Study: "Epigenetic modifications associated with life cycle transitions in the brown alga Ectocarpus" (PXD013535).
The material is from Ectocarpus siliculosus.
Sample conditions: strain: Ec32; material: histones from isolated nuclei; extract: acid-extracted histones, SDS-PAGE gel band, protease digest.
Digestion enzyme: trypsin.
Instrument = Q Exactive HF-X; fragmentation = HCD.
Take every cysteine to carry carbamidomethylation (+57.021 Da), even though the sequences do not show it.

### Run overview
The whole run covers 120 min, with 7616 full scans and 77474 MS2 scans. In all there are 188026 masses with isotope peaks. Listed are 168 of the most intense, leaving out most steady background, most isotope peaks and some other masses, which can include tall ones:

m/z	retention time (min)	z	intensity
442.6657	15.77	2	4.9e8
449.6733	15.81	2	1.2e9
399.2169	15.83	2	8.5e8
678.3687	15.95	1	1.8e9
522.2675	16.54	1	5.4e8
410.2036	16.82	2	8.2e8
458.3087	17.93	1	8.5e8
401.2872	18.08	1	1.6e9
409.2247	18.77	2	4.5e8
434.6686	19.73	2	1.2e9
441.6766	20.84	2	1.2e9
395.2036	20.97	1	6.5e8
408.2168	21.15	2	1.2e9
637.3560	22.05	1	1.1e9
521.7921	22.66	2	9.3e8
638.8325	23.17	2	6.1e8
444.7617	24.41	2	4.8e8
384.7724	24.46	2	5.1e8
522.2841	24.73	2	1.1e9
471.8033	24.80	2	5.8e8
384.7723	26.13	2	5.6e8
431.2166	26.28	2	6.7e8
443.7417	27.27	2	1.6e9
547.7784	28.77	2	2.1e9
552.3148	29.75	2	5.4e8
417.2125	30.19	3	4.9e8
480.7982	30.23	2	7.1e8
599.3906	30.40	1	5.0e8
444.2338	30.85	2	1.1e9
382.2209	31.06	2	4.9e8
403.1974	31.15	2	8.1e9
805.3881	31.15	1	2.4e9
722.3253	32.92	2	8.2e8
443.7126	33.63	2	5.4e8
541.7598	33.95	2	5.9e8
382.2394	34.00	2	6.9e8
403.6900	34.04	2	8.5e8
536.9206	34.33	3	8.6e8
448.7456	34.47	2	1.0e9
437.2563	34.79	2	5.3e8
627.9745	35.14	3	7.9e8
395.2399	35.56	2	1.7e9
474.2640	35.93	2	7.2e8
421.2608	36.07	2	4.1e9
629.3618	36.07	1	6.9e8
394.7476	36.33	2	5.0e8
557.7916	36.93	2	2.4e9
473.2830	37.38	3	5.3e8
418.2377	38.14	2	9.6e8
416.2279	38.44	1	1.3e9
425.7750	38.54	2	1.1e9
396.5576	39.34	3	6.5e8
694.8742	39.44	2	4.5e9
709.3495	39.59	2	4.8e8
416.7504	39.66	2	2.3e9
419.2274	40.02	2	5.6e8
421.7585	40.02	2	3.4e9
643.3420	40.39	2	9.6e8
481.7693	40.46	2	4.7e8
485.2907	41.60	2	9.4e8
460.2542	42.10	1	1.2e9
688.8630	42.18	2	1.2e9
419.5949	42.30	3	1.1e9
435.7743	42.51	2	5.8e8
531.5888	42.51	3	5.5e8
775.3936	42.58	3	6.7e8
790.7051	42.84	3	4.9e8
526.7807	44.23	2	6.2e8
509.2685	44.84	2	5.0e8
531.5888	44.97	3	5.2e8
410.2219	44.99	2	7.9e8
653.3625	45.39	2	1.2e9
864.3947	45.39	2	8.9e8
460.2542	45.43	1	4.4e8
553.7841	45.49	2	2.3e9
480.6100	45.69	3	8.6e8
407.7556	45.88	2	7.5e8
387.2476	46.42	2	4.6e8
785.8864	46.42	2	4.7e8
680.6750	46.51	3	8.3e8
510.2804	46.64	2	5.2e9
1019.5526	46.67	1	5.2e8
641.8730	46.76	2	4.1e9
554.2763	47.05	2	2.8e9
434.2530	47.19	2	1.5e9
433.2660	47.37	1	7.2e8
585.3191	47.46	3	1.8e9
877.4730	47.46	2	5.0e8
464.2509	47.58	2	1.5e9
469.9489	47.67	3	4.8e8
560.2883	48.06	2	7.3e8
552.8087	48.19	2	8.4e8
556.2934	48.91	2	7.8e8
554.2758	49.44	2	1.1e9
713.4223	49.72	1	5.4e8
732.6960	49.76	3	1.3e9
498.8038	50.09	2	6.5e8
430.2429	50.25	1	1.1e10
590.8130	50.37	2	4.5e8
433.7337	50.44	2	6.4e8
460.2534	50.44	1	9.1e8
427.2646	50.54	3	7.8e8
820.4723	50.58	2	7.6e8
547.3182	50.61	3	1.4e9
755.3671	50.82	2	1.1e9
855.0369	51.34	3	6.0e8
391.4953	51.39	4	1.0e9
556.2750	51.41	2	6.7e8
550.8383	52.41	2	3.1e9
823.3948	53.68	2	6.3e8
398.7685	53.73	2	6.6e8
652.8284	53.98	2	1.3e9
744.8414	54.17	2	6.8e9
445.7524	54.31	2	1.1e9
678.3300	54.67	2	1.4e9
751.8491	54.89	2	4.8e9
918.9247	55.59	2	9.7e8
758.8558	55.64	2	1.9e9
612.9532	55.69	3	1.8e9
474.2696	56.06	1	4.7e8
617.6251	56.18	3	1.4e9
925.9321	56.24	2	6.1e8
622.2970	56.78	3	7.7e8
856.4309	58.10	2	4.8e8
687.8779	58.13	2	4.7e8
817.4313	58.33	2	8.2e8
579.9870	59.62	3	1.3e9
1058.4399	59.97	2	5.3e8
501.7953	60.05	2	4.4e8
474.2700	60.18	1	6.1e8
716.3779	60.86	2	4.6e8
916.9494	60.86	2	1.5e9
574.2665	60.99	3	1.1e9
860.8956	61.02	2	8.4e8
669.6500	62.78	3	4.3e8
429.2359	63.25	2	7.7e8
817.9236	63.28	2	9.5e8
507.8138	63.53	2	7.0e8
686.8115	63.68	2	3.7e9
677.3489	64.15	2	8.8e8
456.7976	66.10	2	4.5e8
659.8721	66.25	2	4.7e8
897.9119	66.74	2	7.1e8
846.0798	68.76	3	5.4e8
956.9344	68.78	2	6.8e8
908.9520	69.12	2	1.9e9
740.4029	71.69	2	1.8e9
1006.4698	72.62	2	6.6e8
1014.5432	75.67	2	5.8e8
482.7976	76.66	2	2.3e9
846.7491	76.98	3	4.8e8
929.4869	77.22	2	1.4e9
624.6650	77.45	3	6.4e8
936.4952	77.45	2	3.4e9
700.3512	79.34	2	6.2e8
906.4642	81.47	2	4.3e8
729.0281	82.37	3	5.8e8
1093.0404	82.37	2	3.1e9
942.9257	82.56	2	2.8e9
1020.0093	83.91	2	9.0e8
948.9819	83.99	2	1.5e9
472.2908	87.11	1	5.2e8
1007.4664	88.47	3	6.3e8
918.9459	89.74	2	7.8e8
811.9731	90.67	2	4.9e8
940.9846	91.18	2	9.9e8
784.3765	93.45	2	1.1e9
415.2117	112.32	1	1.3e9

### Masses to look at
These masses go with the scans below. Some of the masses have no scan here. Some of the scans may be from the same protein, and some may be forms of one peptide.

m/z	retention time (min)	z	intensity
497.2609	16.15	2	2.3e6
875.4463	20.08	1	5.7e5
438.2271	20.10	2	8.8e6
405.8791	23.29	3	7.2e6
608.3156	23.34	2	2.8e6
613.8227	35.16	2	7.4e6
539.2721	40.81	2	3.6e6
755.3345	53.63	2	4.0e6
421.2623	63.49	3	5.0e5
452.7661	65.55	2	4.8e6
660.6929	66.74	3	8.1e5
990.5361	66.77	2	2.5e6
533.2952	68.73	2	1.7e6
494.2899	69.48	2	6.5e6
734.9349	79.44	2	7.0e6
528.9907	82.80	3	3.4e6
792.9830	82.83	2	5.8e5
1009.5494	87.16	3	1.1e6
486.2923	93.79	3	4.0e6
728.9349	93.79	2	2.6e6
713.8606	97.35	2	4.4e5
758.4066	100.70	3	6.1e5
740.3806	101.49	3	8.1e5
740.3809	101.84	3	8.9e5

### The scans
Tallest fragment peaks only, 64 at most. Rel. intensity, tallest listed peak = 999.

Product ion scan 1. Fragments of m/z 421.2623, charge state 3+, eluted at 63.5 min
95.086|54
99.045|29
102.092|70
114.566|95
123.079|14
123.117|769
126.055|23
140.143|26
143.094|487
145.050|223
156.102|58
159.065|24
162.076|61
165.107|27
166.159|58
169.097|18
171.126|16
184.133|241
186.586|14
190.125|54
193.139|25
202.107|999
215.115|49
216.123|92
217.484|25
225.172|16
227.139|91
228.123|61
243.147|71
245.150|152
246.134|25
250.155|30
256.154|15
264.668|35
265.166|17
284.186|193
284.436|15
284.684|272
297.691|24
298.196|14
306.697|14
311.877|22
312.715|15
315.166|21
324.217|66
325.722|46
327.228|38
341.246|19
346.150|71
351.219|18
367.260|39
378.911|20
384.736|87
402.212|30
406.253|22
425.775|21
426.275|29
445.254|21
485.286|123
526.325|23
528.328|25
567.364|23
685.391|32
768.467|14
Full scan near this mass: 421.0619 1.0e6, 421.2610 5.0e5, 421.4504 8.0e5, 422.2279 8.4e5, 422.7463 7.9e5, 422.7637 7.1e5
Marked peaks: none
Top hit: no peptide assigned

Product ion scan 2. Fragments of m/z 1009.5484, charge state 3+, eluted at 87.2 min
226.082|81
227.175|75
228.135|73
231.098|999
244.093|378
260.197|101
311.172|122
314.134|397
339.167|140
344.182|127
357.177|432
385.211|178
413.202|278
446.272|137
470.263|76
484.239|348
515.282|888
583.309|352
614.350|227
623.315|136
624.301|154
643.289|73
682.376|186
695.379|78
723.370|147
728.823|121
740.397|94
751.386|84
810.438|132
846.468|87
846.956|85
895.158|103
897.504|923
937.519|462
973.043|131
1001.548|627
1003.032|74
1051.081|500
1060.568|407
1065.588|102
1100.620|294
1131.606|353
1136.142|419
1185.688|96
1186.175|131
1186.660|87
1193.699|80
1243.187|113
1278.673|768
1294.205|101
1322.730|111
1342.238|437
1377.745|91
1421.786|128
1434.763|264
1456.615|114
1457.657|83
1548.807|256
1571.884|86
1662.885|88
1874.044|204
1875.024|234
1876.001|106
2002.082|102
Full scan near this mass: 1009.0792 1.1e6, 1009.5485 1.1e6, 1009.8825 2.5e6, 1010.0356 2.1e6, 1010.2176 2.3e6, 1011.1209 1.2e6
Marked peaks: 228.135 int(VGA); 231.098 b2; 260.197 y2; 314.134 int(PTD); 344.182 b3; 385.211 int(DVAV); 413.202 int(PTDV); 484.239 int(PTDVA); 583.309 int(PTDVAV); 895.158 y25³⁺; 937.519 y16²⁺; 973.043 y17²⁺; 1001.548 y18²⁺; 1051.081 y19²⁺; 1065.588 y9; 1100.620 y20²⁺; 1136.142 y21²⁺; 1185.688 y22²⁺; 1193.699 y10; 1243.187 y23²⁺; 1322.730 y11; 1342.238 y25²⁺; 1421.786 y12; 1874.044 y16; 2002.082 y18
Top hit: TEIPTDVAVVGAPQQVVEKEYSIEAILK [0.99]
Source protein: DNA recombination-mediator protein A (Esi_0031_0116, D8LKY0)
Probable co-eluting peptide: ENILNGVFAYPSVVPEAAK, 2+, precursor 1009.53. Ions: 244.093 b2; 357.177 b3; 470.263 b4; 515.282 y5; 614.350 y6; 740.397 b7; 897.504 y9; 1060.568 y10; 1131.606 y11; 1278.673 y12; 1377.745 y13; 1434.763 y14; 1548.807 y15

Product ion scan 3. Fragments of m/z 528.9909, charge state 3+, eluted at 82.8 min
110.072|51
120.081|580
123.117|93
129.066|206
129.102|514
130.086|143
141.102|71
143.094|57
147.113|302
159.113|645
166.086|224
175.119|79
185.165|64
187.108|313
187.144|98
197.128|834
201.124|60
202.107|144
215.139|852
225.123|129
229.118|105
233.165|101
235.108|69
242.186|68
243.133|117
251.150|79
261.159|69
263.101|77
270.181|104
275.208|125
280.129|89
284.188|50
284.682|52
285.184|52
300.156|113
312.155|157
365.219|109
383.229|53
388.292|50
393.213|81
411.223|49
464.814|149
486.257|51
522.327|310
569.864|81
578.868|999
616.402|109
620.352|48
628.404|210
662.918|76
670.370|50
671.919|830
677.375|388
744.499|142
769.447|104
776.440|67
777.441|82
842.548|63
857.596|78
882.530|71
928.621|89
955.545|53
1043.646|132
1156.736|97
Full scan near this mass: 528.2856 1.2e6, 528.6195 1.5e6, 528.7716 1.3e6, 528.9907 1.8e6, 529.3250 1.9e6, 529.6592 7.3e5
Marked peaks: 129.102 y1-H2O; 130.086 y1-NH3; 147.113 y1; 159.113 int(SV-CO); 187.108 int(SV); 201.124 int(IS); 215.139 a2; 225.123 b2-H2O; 229.118 int(LD); 242.186 int(LK); 243.133 b2; 275.208 y2; 300.156 int(LDA); 312.155 b3-H2O; 388.292 y3; 411.223 b4-H2O; 464.814 y8²⁺; 522.327 y9²⁺; 569.864 y10-H2O²⁺; 578.868 y10²⁺; 616.402 y5; 628.404 y11²⁺; 662.918 y12-H2O²⁺; 671.919 y12²⁺; 744.499 y6; 928.621 y8; 1043.646 y9; 1156.736 y10
Top hit: EISVLDALKEVLKK [0.99]
Source protein: 40S ribosomal protein S12 (Esi_0108_0011, D7FHF7)

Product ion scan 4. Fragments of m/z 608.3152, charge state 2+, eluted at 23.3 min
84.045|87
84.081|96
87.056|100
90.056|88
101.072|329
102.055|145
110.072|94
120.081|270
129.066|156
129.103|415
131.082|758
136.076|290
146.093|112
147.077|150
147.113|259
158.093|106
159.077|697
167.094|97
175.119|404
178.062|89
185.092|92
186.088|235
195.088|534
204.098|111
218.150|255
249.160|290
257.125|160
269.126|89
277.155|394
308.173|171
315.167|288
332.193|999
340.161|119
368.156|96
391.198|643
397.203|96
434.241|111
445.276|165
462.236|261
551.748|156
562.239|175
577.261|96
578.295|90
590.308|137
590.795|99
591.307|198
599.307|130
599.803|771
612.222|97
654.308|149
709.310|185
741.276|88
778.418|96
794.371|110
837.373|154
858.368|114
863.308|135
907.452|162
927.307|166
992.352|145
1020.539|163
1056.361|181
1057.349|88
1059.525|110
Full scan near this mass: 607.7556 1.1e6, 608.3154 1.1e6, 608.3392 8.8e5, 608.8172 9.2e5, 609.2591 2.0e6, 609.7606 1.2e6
Marked peaks: 84.045 Imm-E-H2O; 101.072 Imm-Q; 102.055 Imm-E; 110.072 Imm-H; 120.081 Imm-F; 158.093 y1-NH3; 175.119 y1; 269.126 b2-NH3; 397.203 b6²⁺; 599.307 precursor-H2O²⁺; 599.803 precursor-NH3²⁺; 1059.525 y8
Top hit: REELHQFTR [0.90]
Source protein: Hypothetcal protein (Esi_0155_0013, D8LFZ3)

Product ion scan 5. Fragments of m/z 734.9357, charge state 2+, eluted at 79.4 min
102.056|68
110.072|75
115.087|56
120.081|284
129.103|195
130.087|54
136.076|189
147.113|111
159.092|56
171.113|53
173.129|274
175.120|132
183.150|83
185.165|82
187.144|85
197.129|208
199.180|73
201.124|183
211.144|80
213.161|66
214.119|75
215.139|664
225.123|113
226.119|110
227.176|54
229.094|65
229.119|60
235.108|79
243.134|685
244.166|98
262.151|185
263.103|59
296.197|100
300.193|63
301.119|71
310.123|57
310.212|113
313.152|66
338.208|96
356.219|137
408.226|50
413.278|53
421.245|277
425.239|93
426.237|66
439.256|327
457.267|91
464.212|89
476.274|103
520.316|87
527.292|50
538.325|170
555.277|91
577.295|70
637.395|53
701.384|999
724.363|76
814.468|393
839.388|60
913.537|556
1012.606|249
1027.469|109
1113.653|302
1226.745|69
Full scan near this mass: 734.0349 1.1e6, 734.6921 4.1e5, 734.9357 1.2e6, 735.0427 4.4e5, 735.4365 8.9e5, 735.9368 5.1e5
Marked peaks: 102.056 a1; 129.103 y1-H2O; 130.087 y1-NH3; 147.113 y1; 173.129 int(TV-CO); 183.150 int(LP-CO); 185.165 int(VL-CO); 199.180 int(LL-CO); 201.124 int(TV); 211.144 int(LP); 213.161 int(VL); 215.139 a2; 225.123 b2-H2O; 226.119 int(PQ); 227.176 int(LL); 243.134 b2; 300.193 int(TVV); 310.212 int(VLP); 313.152 int(PQS); 338.208 b3-H2O; 356.219 b3; 413.278 int(LTVV); 426.237 int(LPQS); 439.256 b4-H2O; 457.267 b4; 476.274 y4; 538.325 b5-H2O; 555.277 int(PQSLE); 637.395 b6-H2O; 701.384 y6; 814.468 y7; 913.537 y8; 1012.606 y9; 1113.653 y10; 1226.745 y11
Top hit: ELLTVVLPQSLEK [0.99]
Source protein: DNA recombination-mediator protein A (Esi_0031_0116, D8LKY0)

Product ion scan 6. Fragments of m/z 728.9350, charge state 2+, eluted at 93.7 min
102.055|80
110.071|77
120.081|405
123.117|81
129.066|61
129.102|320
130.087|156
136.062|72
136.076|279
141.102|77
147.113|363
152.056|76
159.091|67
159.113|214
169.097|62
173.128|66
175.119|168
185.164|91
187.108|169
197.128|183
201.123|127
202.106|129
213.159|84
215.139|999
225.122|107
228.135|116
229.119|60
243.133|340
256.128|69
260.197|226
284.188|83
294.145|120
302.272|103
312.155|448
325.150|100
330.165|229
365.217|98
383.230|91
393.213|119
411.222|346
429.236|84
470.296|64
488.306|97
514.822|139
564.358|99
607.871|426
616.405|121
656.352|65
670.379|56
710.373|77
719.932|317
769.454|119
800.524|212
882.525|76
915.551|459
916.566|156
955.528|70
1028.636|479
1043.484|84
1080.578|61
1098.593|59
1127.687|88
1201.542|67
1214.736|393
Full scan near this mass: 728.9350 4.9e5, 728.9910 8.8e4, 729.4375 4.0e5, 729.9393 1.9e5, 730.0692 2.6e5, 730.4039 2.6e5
Compared with scan 3, this peptide measures about 128.10 Da lighter. The peaks in common include that scan's b2 and y1. Moved by the same mass: scan 3's y3 to 260.197 (y2 here), y5 to 488.306 (y4 here), y6 to 616.405 (y5 here), y8 to 800.524 (y7 here), y9 to 915.551 (y8 here).
Marked peaks: 102.055 a1; 129.102 y1-H2O; 130.087 y1-NH3; 147.113 y1; 159.113 int(SV-CO); 169.097 int(SV-H2O); 173.128 int(IS-CO); 185.164 int(VL-CO); 187.108 int(SV); 201.123 int(IS); 213.159 int(VL); 215.139 a2; 225.122 b2-H2O; 229.119 int(LD); 243.133 b2; 260.197 y2; 312.155 b3-H2O; 330.165 b3; 411.222 b4-H2O; 429.236 b4; 470.296 y4-H2O; 488.306 y4; 514.822 y9²⁺; 564.358 y10²⁺; 607.871 y11²⁺; 616.405 y5; 710.373 b7-H2O; 719.932 precursor-H2O²⁺; 800.524 y7; 915.551 y8; 1028.636 y9; 1080.578 b10-H2O; 1098.593 b10; 1127.687 y10; 1214.736 y11
Top hit: EISVLDALKEVLK [0.99]
Source protein: 40S ribosomal protein S12 (Esi_0108_0011, D7FHF7)

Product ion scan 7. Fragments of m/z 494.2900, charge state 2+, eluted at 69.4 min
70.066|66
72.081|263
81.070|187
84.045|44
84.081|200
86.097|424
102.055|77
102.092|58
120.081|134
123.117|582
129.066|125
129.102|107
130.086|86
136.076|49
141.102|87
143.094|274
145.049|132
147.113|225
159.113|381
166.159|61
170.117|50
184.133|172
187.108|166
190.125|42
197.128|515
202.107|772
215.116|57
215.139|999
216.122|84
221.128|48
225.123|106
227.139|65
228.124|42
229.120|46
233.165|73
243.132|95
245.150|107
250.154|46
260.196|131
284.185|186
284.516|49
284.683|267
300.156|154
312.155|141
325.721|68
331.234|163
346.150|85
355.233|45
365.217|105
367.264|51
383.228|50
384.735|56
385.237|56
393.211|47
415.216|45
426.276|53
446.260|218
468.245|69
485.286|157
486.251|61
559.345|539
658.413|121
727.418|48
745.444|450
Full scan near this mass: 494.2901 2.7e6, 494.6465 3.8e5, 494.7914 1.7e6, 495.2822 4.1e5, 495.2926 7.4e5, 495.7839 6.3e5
Against scan 6, the neutral mass is about 469.29 Da lighter. The peaks in common include scan 6's b2, y1 and y2. Shifted by that mass: scan 6's y7 to 331.234 (y3 here), y8 to 446.260 (y4 here), y9 to 559.345 (y5 here), y10 to 658.413 (y6 here), y11 to 745.444 (y7 here).
Marked peaks: 72.081 Imm-V; 84.045 Imm-E-H2O; 84.081 Imm-K-NH3; 86.097 Imm-L/I; 102.055 a1; 129.102 y1-H2O; 130.086 y1-NH3; 147.113 y1; 159.113 int(SV-CO); 187.108 int(SV); 215.139 a2; 225.123 b2-H2O; 229.120 int(LD); 243.132 b2; 260.196 y2; 300.156 int(LDA); 312.155 b3-H2O; 331.234 y3; 415.216 int(SVLD); 446.260 y4; 485.286 precursor-H2O²⁺; 559.345 y5; 658.413 y6; 745.444 y7
Top hit: EISVLDALK [0.99]
Source protein: 40S ribosomal protein S12 (Esi_0108_0011, D7FHF7)

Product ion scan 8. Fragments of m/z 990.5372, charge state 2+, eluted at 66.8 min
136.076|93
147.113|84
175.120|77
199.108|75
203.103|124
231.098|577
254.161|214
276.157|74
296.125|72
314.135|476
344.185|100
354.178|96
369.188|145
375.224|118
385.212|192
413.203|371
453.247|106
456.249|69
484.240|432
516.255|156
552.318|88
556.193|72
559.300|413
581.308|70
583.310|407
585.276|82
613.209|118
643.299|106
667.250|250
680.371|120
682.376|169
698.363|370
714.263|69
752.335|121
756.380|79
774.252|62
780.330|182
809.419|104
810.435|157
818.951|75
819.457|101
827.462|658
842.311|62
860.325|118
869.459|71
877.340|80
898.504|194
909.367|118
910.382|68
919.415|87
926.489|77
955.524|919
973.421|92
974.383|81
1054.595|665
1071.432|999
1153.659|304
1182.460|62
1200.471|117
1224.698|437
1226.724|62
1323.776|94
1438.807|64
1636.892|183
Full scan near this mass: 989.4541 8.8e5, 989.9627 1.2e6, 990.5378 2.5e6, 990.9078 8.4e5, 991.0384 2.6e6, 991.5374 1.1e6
Against scan 2, this peptide measures about 1046.56 Da lighter. Recurring here: that scan's b2 and b3. Shifted by that mass, divided by the ion's charge: scan 2's y12 to 375.224 (y3 here), y16 to 827.462 (y7 here), y18 to 955.524 (y9 here), y25²⁺ to 818.951 (y16²⁺ here).
Marked peaks: 147.113 y1; 199.108 int(PT); 203.103 a2; 231.098 b2; 276.157 y2; 296.125 int(PTD-H2O); 314.135 int(PTD); 344.185 b3; 354.178 int(PQQ); 375.224 y3; 385.212 int(DVAV); 413.203 int(PTDV); 453.247 int(PQQV); 456.249 int(QVVE); 484.240 int(PTDVA); 552.318 int(PQQVV); 583.310 int(PTDVAV); 756.380 b7; 810.435 y7-NH3; 818.951 y16²⁺; 819.457 y16²⁺ isotope; 827.462 y7; 898.504 y8; 926.489 b9; 955.524 y9; 1054.595 y10; 1153.659 y11; 1224.698 y12; 1323.776 y13; 1438.807 y14; 1636.892 y16
Top hit: TEIPTDVAVVGAPQQVVEK [0.99]
Source protein: DNA recombination-mediator protein A (Esi_0031_0116, D8LKY0)

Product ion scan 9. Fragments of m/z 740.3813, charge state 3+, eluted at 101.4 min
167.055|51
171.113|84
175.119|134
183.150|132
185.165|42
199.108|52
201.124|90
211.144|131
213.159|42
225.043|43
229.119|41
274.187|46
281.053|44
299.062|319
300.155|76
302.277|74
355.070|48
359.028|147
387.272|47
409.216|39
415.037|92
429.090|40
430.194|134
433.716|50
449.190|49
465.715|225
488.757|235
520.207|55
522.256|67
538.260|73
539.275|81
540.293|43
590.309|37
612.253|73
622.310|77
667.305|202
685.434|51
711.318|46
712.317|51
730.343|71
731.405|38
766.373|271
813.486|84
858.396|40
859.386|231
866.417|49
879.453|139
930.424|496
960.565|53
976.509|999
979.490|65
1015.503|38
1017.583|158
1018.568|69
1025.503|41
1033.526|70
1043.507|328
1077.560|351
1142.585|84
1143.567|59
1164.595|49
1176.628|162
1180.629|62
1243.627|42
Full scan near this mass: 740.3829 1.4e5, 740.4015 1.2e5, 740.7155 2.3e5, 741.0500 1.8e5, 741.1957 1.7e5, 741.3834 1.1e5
Marked peaks: 175.119 y1; 183.150 int(PL-CO); 185.165 int(LV-CO); 199.108 int(TP); 201.124 int(VT); 211.144 int(PL); 213.159 int(LV); 229.119 int(VE); 409.216 y3; 430.194 b7²⁺; 465.715 b8²⁺; 488.757 y8²⁺; 520.207 b4; 522.256 b9²⁺; 538.260 y4; 539.275 y9²⁺; 622.310 b11²⁺; 667.305 y5; 730.343 b6; 766.373 y6; 859.386 b7; 879.453 y7; 930.424 b8; 976.509 y8; 979.490 b17²⁺; 1025.503 b9-H2O; 1043.507 b9; 1077.560 y9; 1142.585 b10; 1176.628 y10; 1243.627 b11
Top hit: KEM(ox)DPLEALVTPLVEEFSR [0.99]
Source protein: Hypothetcal protein (Esi_0155_0013, D8LFZ3)
Probable co-eluting peptide: LGEYGFQNALIVR, 2+, precursor 740.40. Ions: 171.113 b2; 274.187 y2; 300.155 b3; 387.272 y3; 685.434 y6; 960.565 y8; 1017.583 y9

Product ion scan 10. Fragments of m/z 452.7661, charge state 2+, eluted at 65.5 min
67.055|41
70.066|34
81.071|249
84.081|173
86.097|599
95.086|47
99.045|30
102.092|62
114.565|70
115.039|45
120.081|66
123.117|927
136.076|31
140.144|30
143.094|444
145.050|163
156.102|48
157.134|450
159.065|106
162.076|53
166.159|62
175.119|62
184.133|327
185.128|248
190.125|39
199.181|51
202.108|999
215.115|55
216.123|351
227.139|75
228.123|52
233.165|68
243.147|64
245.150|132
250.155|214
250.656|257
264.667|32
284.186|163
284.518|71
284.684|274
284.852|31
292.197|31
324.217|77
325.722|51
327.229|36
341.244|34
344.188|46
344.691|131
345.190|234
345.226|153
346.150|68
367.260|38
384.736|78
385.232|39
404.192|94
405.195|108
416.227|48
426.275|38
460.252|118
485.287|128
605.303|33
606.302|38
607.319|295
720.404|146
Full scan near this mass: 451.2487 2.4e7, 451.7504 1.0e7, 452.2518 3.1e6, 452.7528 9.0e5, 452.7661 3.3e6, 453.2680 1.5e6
Marked peaks: 86.097 Imm-L/I; 120.081 Imm-F; 157.134 a2; 175.119 y1; 185.128 b2; 345.226 y3; 460.252 y4; 607.319 y5; 720.404 y6
Top hit: ALIFDGLR [0.98]
Source protein: 40S ribosomal protein S12 (Esi_0108_0011, D7FHF7)

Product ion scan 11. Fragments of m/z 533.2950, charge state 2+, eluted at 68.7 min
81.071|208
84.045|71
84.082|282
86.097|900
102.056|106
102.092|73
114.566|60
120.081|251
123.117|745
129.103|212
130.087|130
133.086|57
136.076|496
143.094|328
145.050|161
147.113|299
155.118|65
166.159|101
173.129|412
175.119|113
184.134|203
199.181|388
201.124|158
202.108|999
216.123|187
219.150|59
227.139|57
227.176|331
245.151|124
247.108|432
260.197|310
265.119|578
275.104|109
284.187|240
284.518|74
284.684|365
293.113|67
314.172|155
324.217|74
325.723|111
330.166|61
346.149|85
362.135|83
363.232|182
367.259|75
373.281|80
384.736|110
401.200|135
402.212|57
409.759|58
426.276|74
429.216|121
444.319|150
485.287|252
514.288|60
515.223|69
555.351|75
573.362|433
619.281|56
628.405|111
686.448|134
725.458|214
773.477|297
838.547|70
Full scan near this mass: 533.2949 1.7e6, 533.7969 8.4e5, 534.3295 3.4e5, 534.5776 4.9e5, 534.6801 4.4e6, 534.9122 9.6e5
Marked peaks: 84.045 Imm-E-H2O; 84.082 Imm-K-NH3; 86.097 Imm-L/I; 102.056 a1; 129.103 y1-H2O; 130.087 y1-NH3; 136.076 Imm-Y; 147.113 y1; 260.197 y2; 265.119 a2; 275.104 b2-H2O; 293.113 b2; 314.172 int(IEA); 330.166 int(SIE); 362.135 b3-H2O; 373.281 y3; 444.319 y4; 555.351 y5-H2O; 573.362 y5; 686.448 y6; 773.477 y7
Top hit: EYSIEAILK [0.99]
Source protein: DNA recombination-mediator protein A (Esi_0031_0116, D8LKY0)

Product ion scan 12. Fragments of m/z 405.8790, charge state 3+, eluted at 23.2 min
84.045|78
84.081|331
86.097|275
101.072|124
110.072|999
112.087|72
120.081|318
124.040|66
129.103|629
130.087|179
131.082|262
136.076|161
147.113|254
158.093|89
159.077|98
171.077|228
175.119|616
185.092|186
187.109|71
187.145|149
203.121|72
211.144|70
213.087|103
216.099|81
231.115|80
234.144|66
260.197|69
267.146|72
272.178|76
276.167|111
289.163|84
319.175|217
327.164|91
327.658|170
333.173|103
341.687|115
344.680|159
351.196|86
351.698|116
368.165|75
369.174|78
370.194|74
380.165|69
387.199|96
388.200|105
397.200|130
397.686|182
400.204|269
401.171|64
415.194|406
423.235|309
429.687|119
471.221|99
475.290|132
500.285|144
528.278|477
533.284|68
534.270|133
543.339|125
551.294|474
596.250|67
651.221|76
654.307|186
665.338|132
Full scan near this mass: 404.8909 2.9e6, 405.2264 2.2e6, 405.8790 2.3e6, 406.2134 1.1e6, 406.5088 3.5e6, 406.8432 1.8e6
Marked peaks: 84.045 Imm-E-H2O; 86.097 Imm-L/I; 101.072 Imm-Q; 110.072 Imm-H; 112.087 Imm-R-NH3; 120.081 Imm-F; 158.093 y1-NH3; 175.119 y1; 267.146 y4-H2O²⁺; 276.167 y2; 333.173 b5²⁺; 344.680 y5²⁺; 387.199 a3; 388.200 b6-H2O²⁺; 397.200 b6²⁺; 400.204 precursor-NH3³⁺; 415.194 b3; 423.235 y3; 500.285 a4; 528.278 b4; 533.284 y4-H2O; 534.270 y4-NH3; 551.294 y4; 665.338 b5
Top hit: REELHQFTR [0.99]
Source protein: Hypothetcal protein (Esi_0155_0013, D8LFZ3)

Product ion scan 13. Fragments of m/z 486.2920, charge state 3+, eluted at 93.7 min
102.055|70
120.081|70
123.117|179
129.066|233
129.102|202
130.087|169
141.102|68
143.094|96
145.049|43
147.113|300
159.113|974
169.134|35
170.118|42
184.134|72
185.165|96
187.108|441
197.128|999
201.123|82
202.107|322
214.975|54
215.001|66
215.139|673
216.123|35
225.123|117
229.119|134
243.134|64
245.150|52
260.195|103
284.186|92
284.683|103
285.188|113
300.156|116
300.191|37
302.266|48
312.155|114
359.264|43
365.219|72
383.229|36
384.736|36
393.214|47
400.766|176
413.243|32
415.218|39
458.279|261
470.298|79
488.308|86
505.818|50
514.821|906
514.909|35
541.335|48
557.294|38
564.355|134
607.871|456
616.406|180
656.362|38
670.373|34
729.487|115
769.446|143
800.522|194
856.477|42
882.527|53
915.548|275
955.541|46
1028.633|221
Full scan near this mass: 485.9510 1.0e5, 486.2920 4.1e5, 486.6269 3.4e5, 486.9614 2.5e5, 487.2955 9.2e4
The same neutral mass as scan 6, in a different charge state and at about the same time. The peaks in common include that scan's y4, y5, y7, y8, y9, y9²⁺, y10²⁺ and y11²⁺.
Marked peaks: 102.055 a1; 129.102 y1-H2O; 130.087 y1-NH3; 147.113 y1; 159.113 int(SV-CO); 187.108 int(SV); 201.123 int(IS); 215.139 a2; 225.123 b2-H2O; 229.119 int(LD); 243.134 b2; 260.195 y2; 300.156 int(LDA); 300.191 y5-NH3²⁺; 312.155 b3-H2O; 359.264 y3; 400.766 y7²⁺; 413.243 int(LDAL); 415.218 int(SVLD); 458.279 y8²⁺; 470.298 y4-H2O; 488.308 y4; 505.818 y9-H2O²⁺; 514.821 y9²⁺; 564.355 y10²⁺; 607.871 y11²⁺; 616.406 y5; 729.487 y6; 800.522 y7; 915.548 y8; 1028.633 y9
Top hit: EISVLDALKEVLK [0.99]
Source protein: 40S ribosomal protein S12 (Esi_0108_0011, D7FHF7)

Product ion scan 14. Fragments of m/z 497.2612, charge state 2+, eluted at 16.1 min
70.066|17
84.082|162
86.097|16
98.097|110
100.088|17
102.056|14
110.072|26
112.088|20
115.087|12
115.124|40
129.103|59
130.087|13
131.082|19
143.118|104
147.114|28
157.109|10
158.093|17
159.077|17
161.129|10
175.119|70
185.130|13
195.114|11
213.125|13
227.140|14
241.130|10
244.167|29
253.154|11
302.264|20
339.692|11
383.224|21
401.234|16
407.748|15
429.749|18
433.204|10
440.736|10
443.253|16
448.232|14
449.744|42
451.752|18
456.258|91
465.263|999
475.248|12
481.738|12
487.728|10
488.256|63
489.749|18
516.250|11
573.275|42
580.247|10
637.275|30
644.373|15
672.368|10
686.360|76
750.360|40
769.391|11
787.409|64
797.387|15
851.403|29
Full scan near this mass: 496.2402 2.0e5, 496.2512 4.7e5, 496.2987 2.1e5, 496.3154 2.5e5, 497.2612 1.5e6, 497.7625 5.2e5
Marked peaks: 86.097 Imm-L/I; 112.088 Imm-R-NH3; 115.124 a1; 157.109 y1-H2O; 158.093 y1-NH3; 175.119 y1; 227.140 b2-NH3; 244.167 b2; 465.263 precursor-CH4SO²⁺; 488.256 precursor-H2O²⁺; 573.275 y6-CH4SO; 580.247 y5; 637.275 y6; 644.373 a7; 672.368 b7; 686.360 y7-CH4SO; 750.360 y7; 787.409 y8-CH4SO; 851.403 y8
Top hit: K(me)TLGSGNM(ox)R [0.40]
Source protein: Hypothetcal protein (Esi_0155_0013, D8LFZ3), if the peptide is right

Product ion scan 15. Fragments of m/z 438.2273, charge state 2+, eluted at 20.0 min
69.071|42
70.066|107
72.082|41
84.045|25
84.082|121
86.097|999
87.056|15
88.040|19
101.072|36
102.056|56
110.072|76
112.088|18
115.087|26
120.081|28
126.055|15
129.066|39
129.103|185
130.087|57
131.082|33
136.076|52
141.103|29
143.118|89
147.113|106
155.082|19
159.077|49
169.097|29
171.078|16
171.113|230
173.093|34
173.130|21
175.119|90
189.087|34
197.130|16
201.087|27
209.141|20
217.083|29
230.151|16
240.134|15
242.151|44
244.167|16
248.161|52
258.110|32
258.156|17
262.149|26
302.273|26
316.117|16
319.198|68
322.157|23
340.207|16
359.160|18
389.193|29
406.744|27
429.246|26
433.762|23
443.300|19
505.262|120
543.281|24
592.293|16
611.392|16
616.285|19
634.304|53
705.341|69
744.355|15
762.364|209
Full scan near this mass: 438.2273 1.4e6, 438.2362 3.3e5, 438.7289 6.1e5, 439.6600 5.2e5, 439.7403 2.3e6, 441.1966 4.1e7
Marked peaks: 84.045 Imm-E-H2O; 84.082 Imm-K-NH3; 86.097 Imm-L/I; 101.072 int(GA-CO); 102.056 Imm-E; 129.066 int(GA); 129.103 y1-H2O; 130.087 y1-NH3; 143.118 a2; 147.113 y1; 155.082 int(AT-H2O); 171.113 b2; 173.093 int(AT); 201.087 int(AE); 230.151 y2-H2O; 242.151 b3; 248.161 y2; 258.110 int(GAE); 316.117 int(EGE); 319.198 y3; 505.262 y5; 634.304 y6; 705.341 y7; 744.355 y8-H2O; 762.364 y8
Top hit: IGAEGEATK [0.99]
Source protein: 40S ribosomal protein S12 (Esi_0108_0011, D7FHF7)

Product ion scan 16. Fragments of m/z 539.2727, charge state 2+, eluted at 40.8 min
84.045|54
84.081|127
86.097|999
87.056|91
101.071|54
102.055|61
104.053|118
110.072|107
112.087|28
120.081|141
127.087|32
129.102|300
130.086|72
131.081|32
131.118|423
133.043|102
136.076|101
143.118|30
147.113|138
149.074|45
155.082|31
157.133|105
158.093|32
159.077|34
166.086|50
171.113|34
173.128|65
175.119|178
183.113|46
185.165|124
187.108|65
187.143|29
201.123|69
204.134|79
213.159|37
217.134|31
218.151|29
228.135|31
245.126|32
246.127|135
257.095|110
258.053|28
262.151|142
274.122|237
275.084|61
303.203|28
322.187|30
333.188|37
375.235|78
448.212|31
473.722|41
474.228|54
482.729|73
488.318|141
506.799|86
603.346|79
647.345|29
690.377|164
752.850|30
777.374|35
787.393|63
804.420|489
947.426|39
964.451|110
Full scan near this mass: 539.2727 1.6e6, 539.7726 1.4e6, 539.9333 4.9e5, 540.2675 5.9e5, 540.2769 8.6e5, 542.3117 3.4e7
Marked peaks: 86.097 Imm-L/I; 87.056 Imm-N; 112.087 Imm-R-NH3; 133.043 Imm-C(cam); 158.093 y1-NH3; 173.128 int(LS-CO); 175.119 y1; 183.113 int(LS-H2O); 201.123 int(LS); 245.126 y2-NH3; 246.127 a2; 262.151 y2; 274.122 b2; 375.235 y3; 473.722 y8-H2O²⁺; 482.729 y8²⁺; 488.318 y4; 603.346 y5; 690.377 y6; 787.393 y7-NH3; 804.420 y7; 947.426 y8-NH3; 964.451 y8
Top hit: LCNSDLLSR [0.99]
Source protein: DNA recombination-mediator protein A (Esi_0031_0116, D8LKY0)

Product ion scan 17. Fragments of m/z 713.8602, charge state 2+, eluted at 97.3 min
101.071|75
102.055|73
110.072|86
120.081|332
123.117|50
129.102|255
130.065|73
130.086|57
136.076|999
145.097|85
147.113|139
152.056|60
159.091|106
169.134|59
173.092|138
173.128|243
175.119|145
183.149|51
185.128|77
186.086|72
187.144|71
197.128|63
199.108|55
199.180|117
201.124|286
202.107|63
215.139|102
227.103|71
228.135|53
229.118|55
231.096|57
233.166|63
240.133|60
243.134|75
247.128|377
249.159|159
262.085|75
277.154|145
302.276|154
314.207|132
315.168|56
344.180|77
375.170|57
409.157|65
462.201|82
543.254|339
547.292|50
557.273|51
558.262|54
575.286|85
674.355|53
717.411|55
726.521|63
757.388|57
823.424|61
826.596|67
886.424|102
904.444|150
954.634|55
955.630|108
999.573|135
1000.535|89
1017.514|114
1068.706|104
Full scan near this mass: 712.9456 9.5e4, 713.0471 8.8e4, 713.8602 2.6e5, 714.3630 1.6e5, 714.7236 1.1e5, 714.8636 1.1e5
Marked peaks: 102.055 Imm-E; 136.076 Imm-Y; 173.128 a2; 201.124 b2; 229.118 y2-H2O; 247.128 y2; 314.207 int(IVT); 315.168 b3; 344.180 int(TEL); 375.170 int(LNM(ox)); 462.201 b4; 547.292 a5; 557.273 b5-H2O; 558.262 b5-NH3; 575.286 b5; 674.355 b6; 757.388 b7-H2O; 904.444 b8
Top hit: SLNM(ox)IVTELYLD [0.99]
Source protein: DNA recombination-mediator protein A (Esi_0031_0116, D8LKY0)

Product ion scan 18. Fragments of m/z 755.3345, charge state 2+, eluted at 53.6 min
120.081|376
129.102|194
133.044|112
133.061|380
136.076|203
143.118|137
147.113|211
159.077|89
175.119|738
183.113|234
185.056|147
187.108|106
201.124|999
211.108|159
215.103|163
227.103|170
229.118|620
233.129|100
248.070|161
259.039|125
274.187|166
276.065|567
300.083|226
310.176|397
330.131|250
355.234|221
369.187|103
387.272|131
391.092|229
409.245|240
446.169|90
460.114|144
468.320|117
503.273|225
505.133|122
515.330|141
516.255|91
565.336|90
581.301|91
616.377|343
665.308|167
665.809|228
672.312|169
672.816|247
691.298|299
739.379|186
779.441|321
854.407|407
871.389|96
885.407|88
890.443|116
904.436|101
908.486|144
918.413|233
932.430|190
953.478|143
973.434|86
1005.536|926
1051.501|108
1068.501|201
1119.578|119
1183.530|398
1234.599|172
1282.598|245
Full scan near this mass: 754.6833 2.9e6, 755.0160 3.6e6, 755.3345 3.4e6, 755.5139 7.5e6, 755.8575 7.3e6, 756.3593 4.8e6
Marked peaks: 133.044 Imm-C(cam); 136.076 Imm-Y; 175.119 y1; 248.070 a2; 274.187 y2; 276.065 b2; 387.272 y3; 391.092 b3; 503.273 y8²⁺; 505.133 b4; 515.330 y4; 616.377 y5; 779.441 y6; 908.486 y7; 1005.536 y8; 1119.578 y9; 1234.599 y10
Top hit: DCDNPEYTQLVR [0.99]
Source protein: 40S ribosomal protein S12 (Esi_0108_0011, D7FHF7)

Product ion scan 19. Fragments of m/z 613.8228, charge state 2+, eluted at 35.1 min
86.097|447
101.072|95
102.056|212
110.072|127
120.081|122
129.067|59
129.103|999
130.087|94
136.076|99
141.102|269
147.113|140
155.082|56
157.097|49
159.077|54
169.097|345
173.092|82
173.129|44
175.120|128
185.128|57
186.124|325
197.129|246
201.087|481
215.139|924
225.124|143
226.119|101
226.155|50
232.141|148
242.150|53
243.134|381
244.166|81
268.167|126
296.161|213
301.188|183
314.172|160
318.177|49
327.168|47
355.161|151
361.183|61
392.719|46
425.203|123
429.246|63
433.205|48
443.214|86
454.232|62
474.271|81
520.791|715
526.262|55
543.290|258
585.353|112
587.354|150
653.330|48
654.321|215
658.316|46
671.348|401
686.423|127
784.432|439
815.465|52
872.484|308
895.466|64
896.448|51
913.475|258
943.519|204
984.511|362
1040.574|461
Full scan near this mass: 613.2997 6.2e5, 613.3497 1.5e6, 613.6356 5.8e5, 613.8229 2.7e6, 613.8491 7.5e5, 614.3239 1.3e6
Marked peaks: 86.097 Imm-L/I; 101.072 Imm-Q; 102.056 a1; 129.103 y1-H2O; 130.087 y1-NH3; 147.113 y1; 155.082 int(GP); 173.092 int(AE-CO); 185.128 int(LA); 201.087 int(AE); 215.139 a2; 225.124 b2-H2O; 226.155 y2-H2O; 242.150 int(IQ); 243.134 b2; 244.166 y2; 296.161 b3-H2O; 301.188 y3; 314.172 b3; 392.719 y7²⁺; 425.203 b4-H2O; 429.246 y4; 443.214 b4; 526.262 y5-NH3; 543.290 y5; 654.321 y6-NH3; 671.348 y6; 784.432 y7; 895.466 y8-H2O; 896.448 y8-NH3; 913.475 y8; 984.511 y9
Top hit: ELAEIQNQGPK [0.99]
Source protein: DNA recombination-mediator protein A (Esi_0031_0116, D8LKY0)
Probable co-eluting peptide: GKPAGEVLLEGR, 2+, precursor 613.35. Ions: 175.120 y1; 186.124 b2; 232.141 y2; 361.183 y3; 474.271 y4; 587.354 y5; 686.423 y6; 815.465 y7; 872.484 y8; 943.519 y9; 1040.574 y10

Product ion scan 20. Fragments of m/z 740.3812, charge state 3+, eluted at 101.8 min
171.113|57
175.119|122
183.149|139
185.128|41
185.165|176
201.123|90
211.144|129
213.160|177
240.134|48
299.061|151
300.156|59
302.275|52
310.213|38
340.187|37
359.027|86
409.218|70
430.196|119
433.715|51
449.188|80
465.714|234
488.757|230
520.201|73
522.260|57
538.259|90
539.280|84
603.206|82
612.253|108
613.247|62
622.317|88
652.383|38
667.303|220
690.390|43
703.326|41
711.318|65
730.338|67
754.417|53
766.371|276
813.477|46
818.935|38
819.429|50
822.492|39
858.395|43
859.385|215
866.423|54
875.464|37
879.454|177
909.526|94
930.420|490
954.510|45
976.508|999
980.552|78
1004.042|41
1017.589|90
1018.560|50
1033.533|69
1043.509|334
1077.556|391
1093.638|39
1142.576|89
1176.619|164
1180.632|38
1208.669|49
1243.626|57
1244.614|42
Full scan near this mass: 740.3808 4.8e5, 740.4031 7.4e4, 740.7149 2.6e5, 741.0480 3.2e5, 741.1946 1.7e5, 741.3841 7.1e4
Same precursor as scan 9 and at about the same time. Recurring here: scan 9's y5, y6, y7, y8, y8²⁺, y9, y9²⁺ and y10.
Marked peaks: 175.119 y1; 183.149 int(PL-CO); 185.128 int(AL); 185.165 int(LV-CO); 201.123 int(VT); 211.144 int(PL); 213.160 int(LV); 240.134 b2-H2O; 310.213 int(PLV); 340.187 int(PLE); 409.218 y3; 430.196 b7²⁺; 465.714 b8²⁺; 488.757 y8²⁺; 520.201 b4; 522.260 b9²⁺; 538.259 y4; 539.280 y9²⁺; 622.317 b11²⁺; 667.303 y5; 730.338 b6; 766.371 y6; 859.385 b7; 866.423 b8-CH4SO; 879.454 y7; 930.420 b8; 976.508 y8; 1043.509 b9; 1077.556 y9; 1142.576 b10; 1176.619 y10; 1243.626 b11
Top hit: KEM(ox)DPLEALVTPLVEEFSR [0.99]
Source protein: Hypothetcal protein (Esi_0155_0013, D8LFZ3)

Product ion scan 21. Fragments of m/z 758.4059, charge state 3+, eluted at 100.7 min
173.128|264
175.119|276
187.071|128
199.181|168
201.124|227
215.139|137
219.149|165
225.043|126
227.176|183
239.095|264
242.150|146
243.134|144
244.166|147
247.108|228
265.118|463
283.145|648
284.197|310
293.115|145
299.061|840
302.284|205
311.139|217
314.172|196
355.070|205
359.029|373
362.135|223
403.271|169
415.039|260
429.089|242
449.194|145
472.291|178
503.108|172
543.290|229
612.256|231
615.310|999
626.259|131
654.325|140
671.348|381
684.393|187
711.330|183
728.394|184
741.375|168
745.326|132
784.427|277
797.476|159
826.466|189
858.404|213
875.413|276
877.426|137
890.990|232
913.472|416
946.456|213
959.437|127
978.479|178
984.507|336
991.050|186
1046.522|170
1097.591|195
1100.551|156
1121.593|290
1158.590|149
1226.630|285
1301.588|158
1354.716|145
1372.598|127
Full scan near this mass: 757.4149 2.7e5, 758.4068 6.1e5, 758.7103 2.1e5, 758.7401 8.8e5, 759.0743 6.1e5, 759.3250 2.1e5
Against scan 19, the neutral mass is about 1046.56 Da heavier. Shared peaks include that scan's y2, y5, y6, y7, y8 and y9.
Marked peaks: 244.166 y2; 265.118 a2; 293.115 b2; 314.172 int(IEA); 362.135 b3-H2O; 543.290 y5; 654.325 y6-NH3; 671.348 y6; 784.427 y7; 826.466 y15²⁺; 890.990 y16²⁺; 913.472 y8; 984.507 y9; 991.050 y18²⁺; 1097.591 y10; 1158.590 b10-H2O; 1226.630 y11; 1354.716 y12
Top hit: EYSIEAILKELAEIQNQGPK [0.99]
Source protein: DNA recombination-mediator protein A (Esi_0031_0116, D8LKY0)

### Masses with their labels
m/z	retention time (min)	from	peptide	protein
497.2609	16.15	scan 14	K(me)TLGSGNM(ox)R (only a guess)	Hypothetcal protein (D8LFZ3), if the peptide is right
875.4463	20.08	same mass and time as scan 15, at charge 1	IGAEGEATK	40S ribosomal protein S12 (D7FHF7)
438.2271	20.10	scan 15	IGAEGEATK	40S ribosomal protein S12 (D7FHF7)
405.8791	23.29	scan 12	REELHQFTR	Hypothetcal protein (D8LFZ3)
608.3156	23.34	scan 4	REELHQFTR	Hypothetcal protein (D8LFZ3)
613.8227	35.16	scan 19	ELAEIQNQGPK	DNA recombination-mediator protein A (D8LKY0)
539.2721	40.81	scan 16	LCNSDLLSR	DNA recombination-mediator protein A (D8LKY0)
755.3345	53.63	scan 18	DCDNPEYTQLVR	40S ribosomal protein S12 (D7FHF7)
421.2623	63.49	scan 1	not assigned	-
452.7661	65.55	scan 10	ALIFDGLR	40S ribosomal protein S12 (D7FHF7)
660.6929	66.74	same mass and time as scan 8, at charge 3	TEIPTDVAVVGAPQQVVEK	DNA recombination-mediator protein A (D8LKY0)
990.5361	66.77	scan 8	TEIPTDVAVVGAPQQVVEK	DNA recombination-mediator protein A (D8LKY0)
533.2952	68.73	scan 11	EYSIEAILK	DNA recombination-mediator protein A (D8LKY0)
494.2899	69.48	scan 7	EISVLDALK	40S ribosomal protein S12 (D7FHF7)
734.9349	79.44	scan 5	ELLTVVLPQSLEK	DNA recombination-mediator protein A (D8LKY0)
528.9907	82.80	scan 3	EISVLDALKEVLKK	40S ribosomal protein S12 (D7FHF7)
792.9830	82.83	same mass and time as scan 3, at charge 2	EISVLDALKEVLKK	40S ribosomal protein S12 (D7FHF7)
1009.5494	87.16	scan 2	TEIPTDVAVVGAPQQVVEKEYSIEAILK	DNA recombination-mediator protein A (D8LKY0)
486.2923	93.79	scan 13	EISVLDALKEVLK	40S ribosomal protein S12 (D7FHF7)
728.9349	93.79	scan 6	EISVLDALKEVLK	40S ribosomal protein S12 (D7FHF7)
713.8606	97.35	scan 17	SLNM(ox)IVTELYLD	DNA recombination-mediator protein A (D8LKY0)
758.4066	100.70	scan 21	EYSIEAILKELAEIQNQGPK	DNA recombination-mediator protein A (D8LKY0)
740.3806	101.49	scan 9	KEM(ox)DPLEALVTPLVEEFSR	Hypothetcal protein (D8LFZ3)
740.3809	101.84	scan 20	KEM(ox)DPLEALVTPLVEEFSR	Hypothetcal protein (D8LFZ3)

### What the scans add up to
- Scans 2, 5, 8, 11, 16, 17, 19 and 21: 8 peptides of DNA recombination-mediator protein A (Esi_0031_0116, D8LKY0). These scans cover residues 136-174, 229-241, 273-281 and 305-316 of its 316 residues.
- Scans 3, 6, 7, 10, 13, 15 and 18: 6 peptides of 40S ribosomal protein S12 (Esi_0108_0011, D7FHF7). These scans cover residues 19-40, 63-74 and 102-110 of its 141 residues.
- Scans 4, 9, 12 and 20: 2 peptides of Hypothetcal protein (Esi_0155_0013, D8LFZ3). These scans cover residues 27-35 and 206-224 of its 229 residues. Scan 14 may belong here too.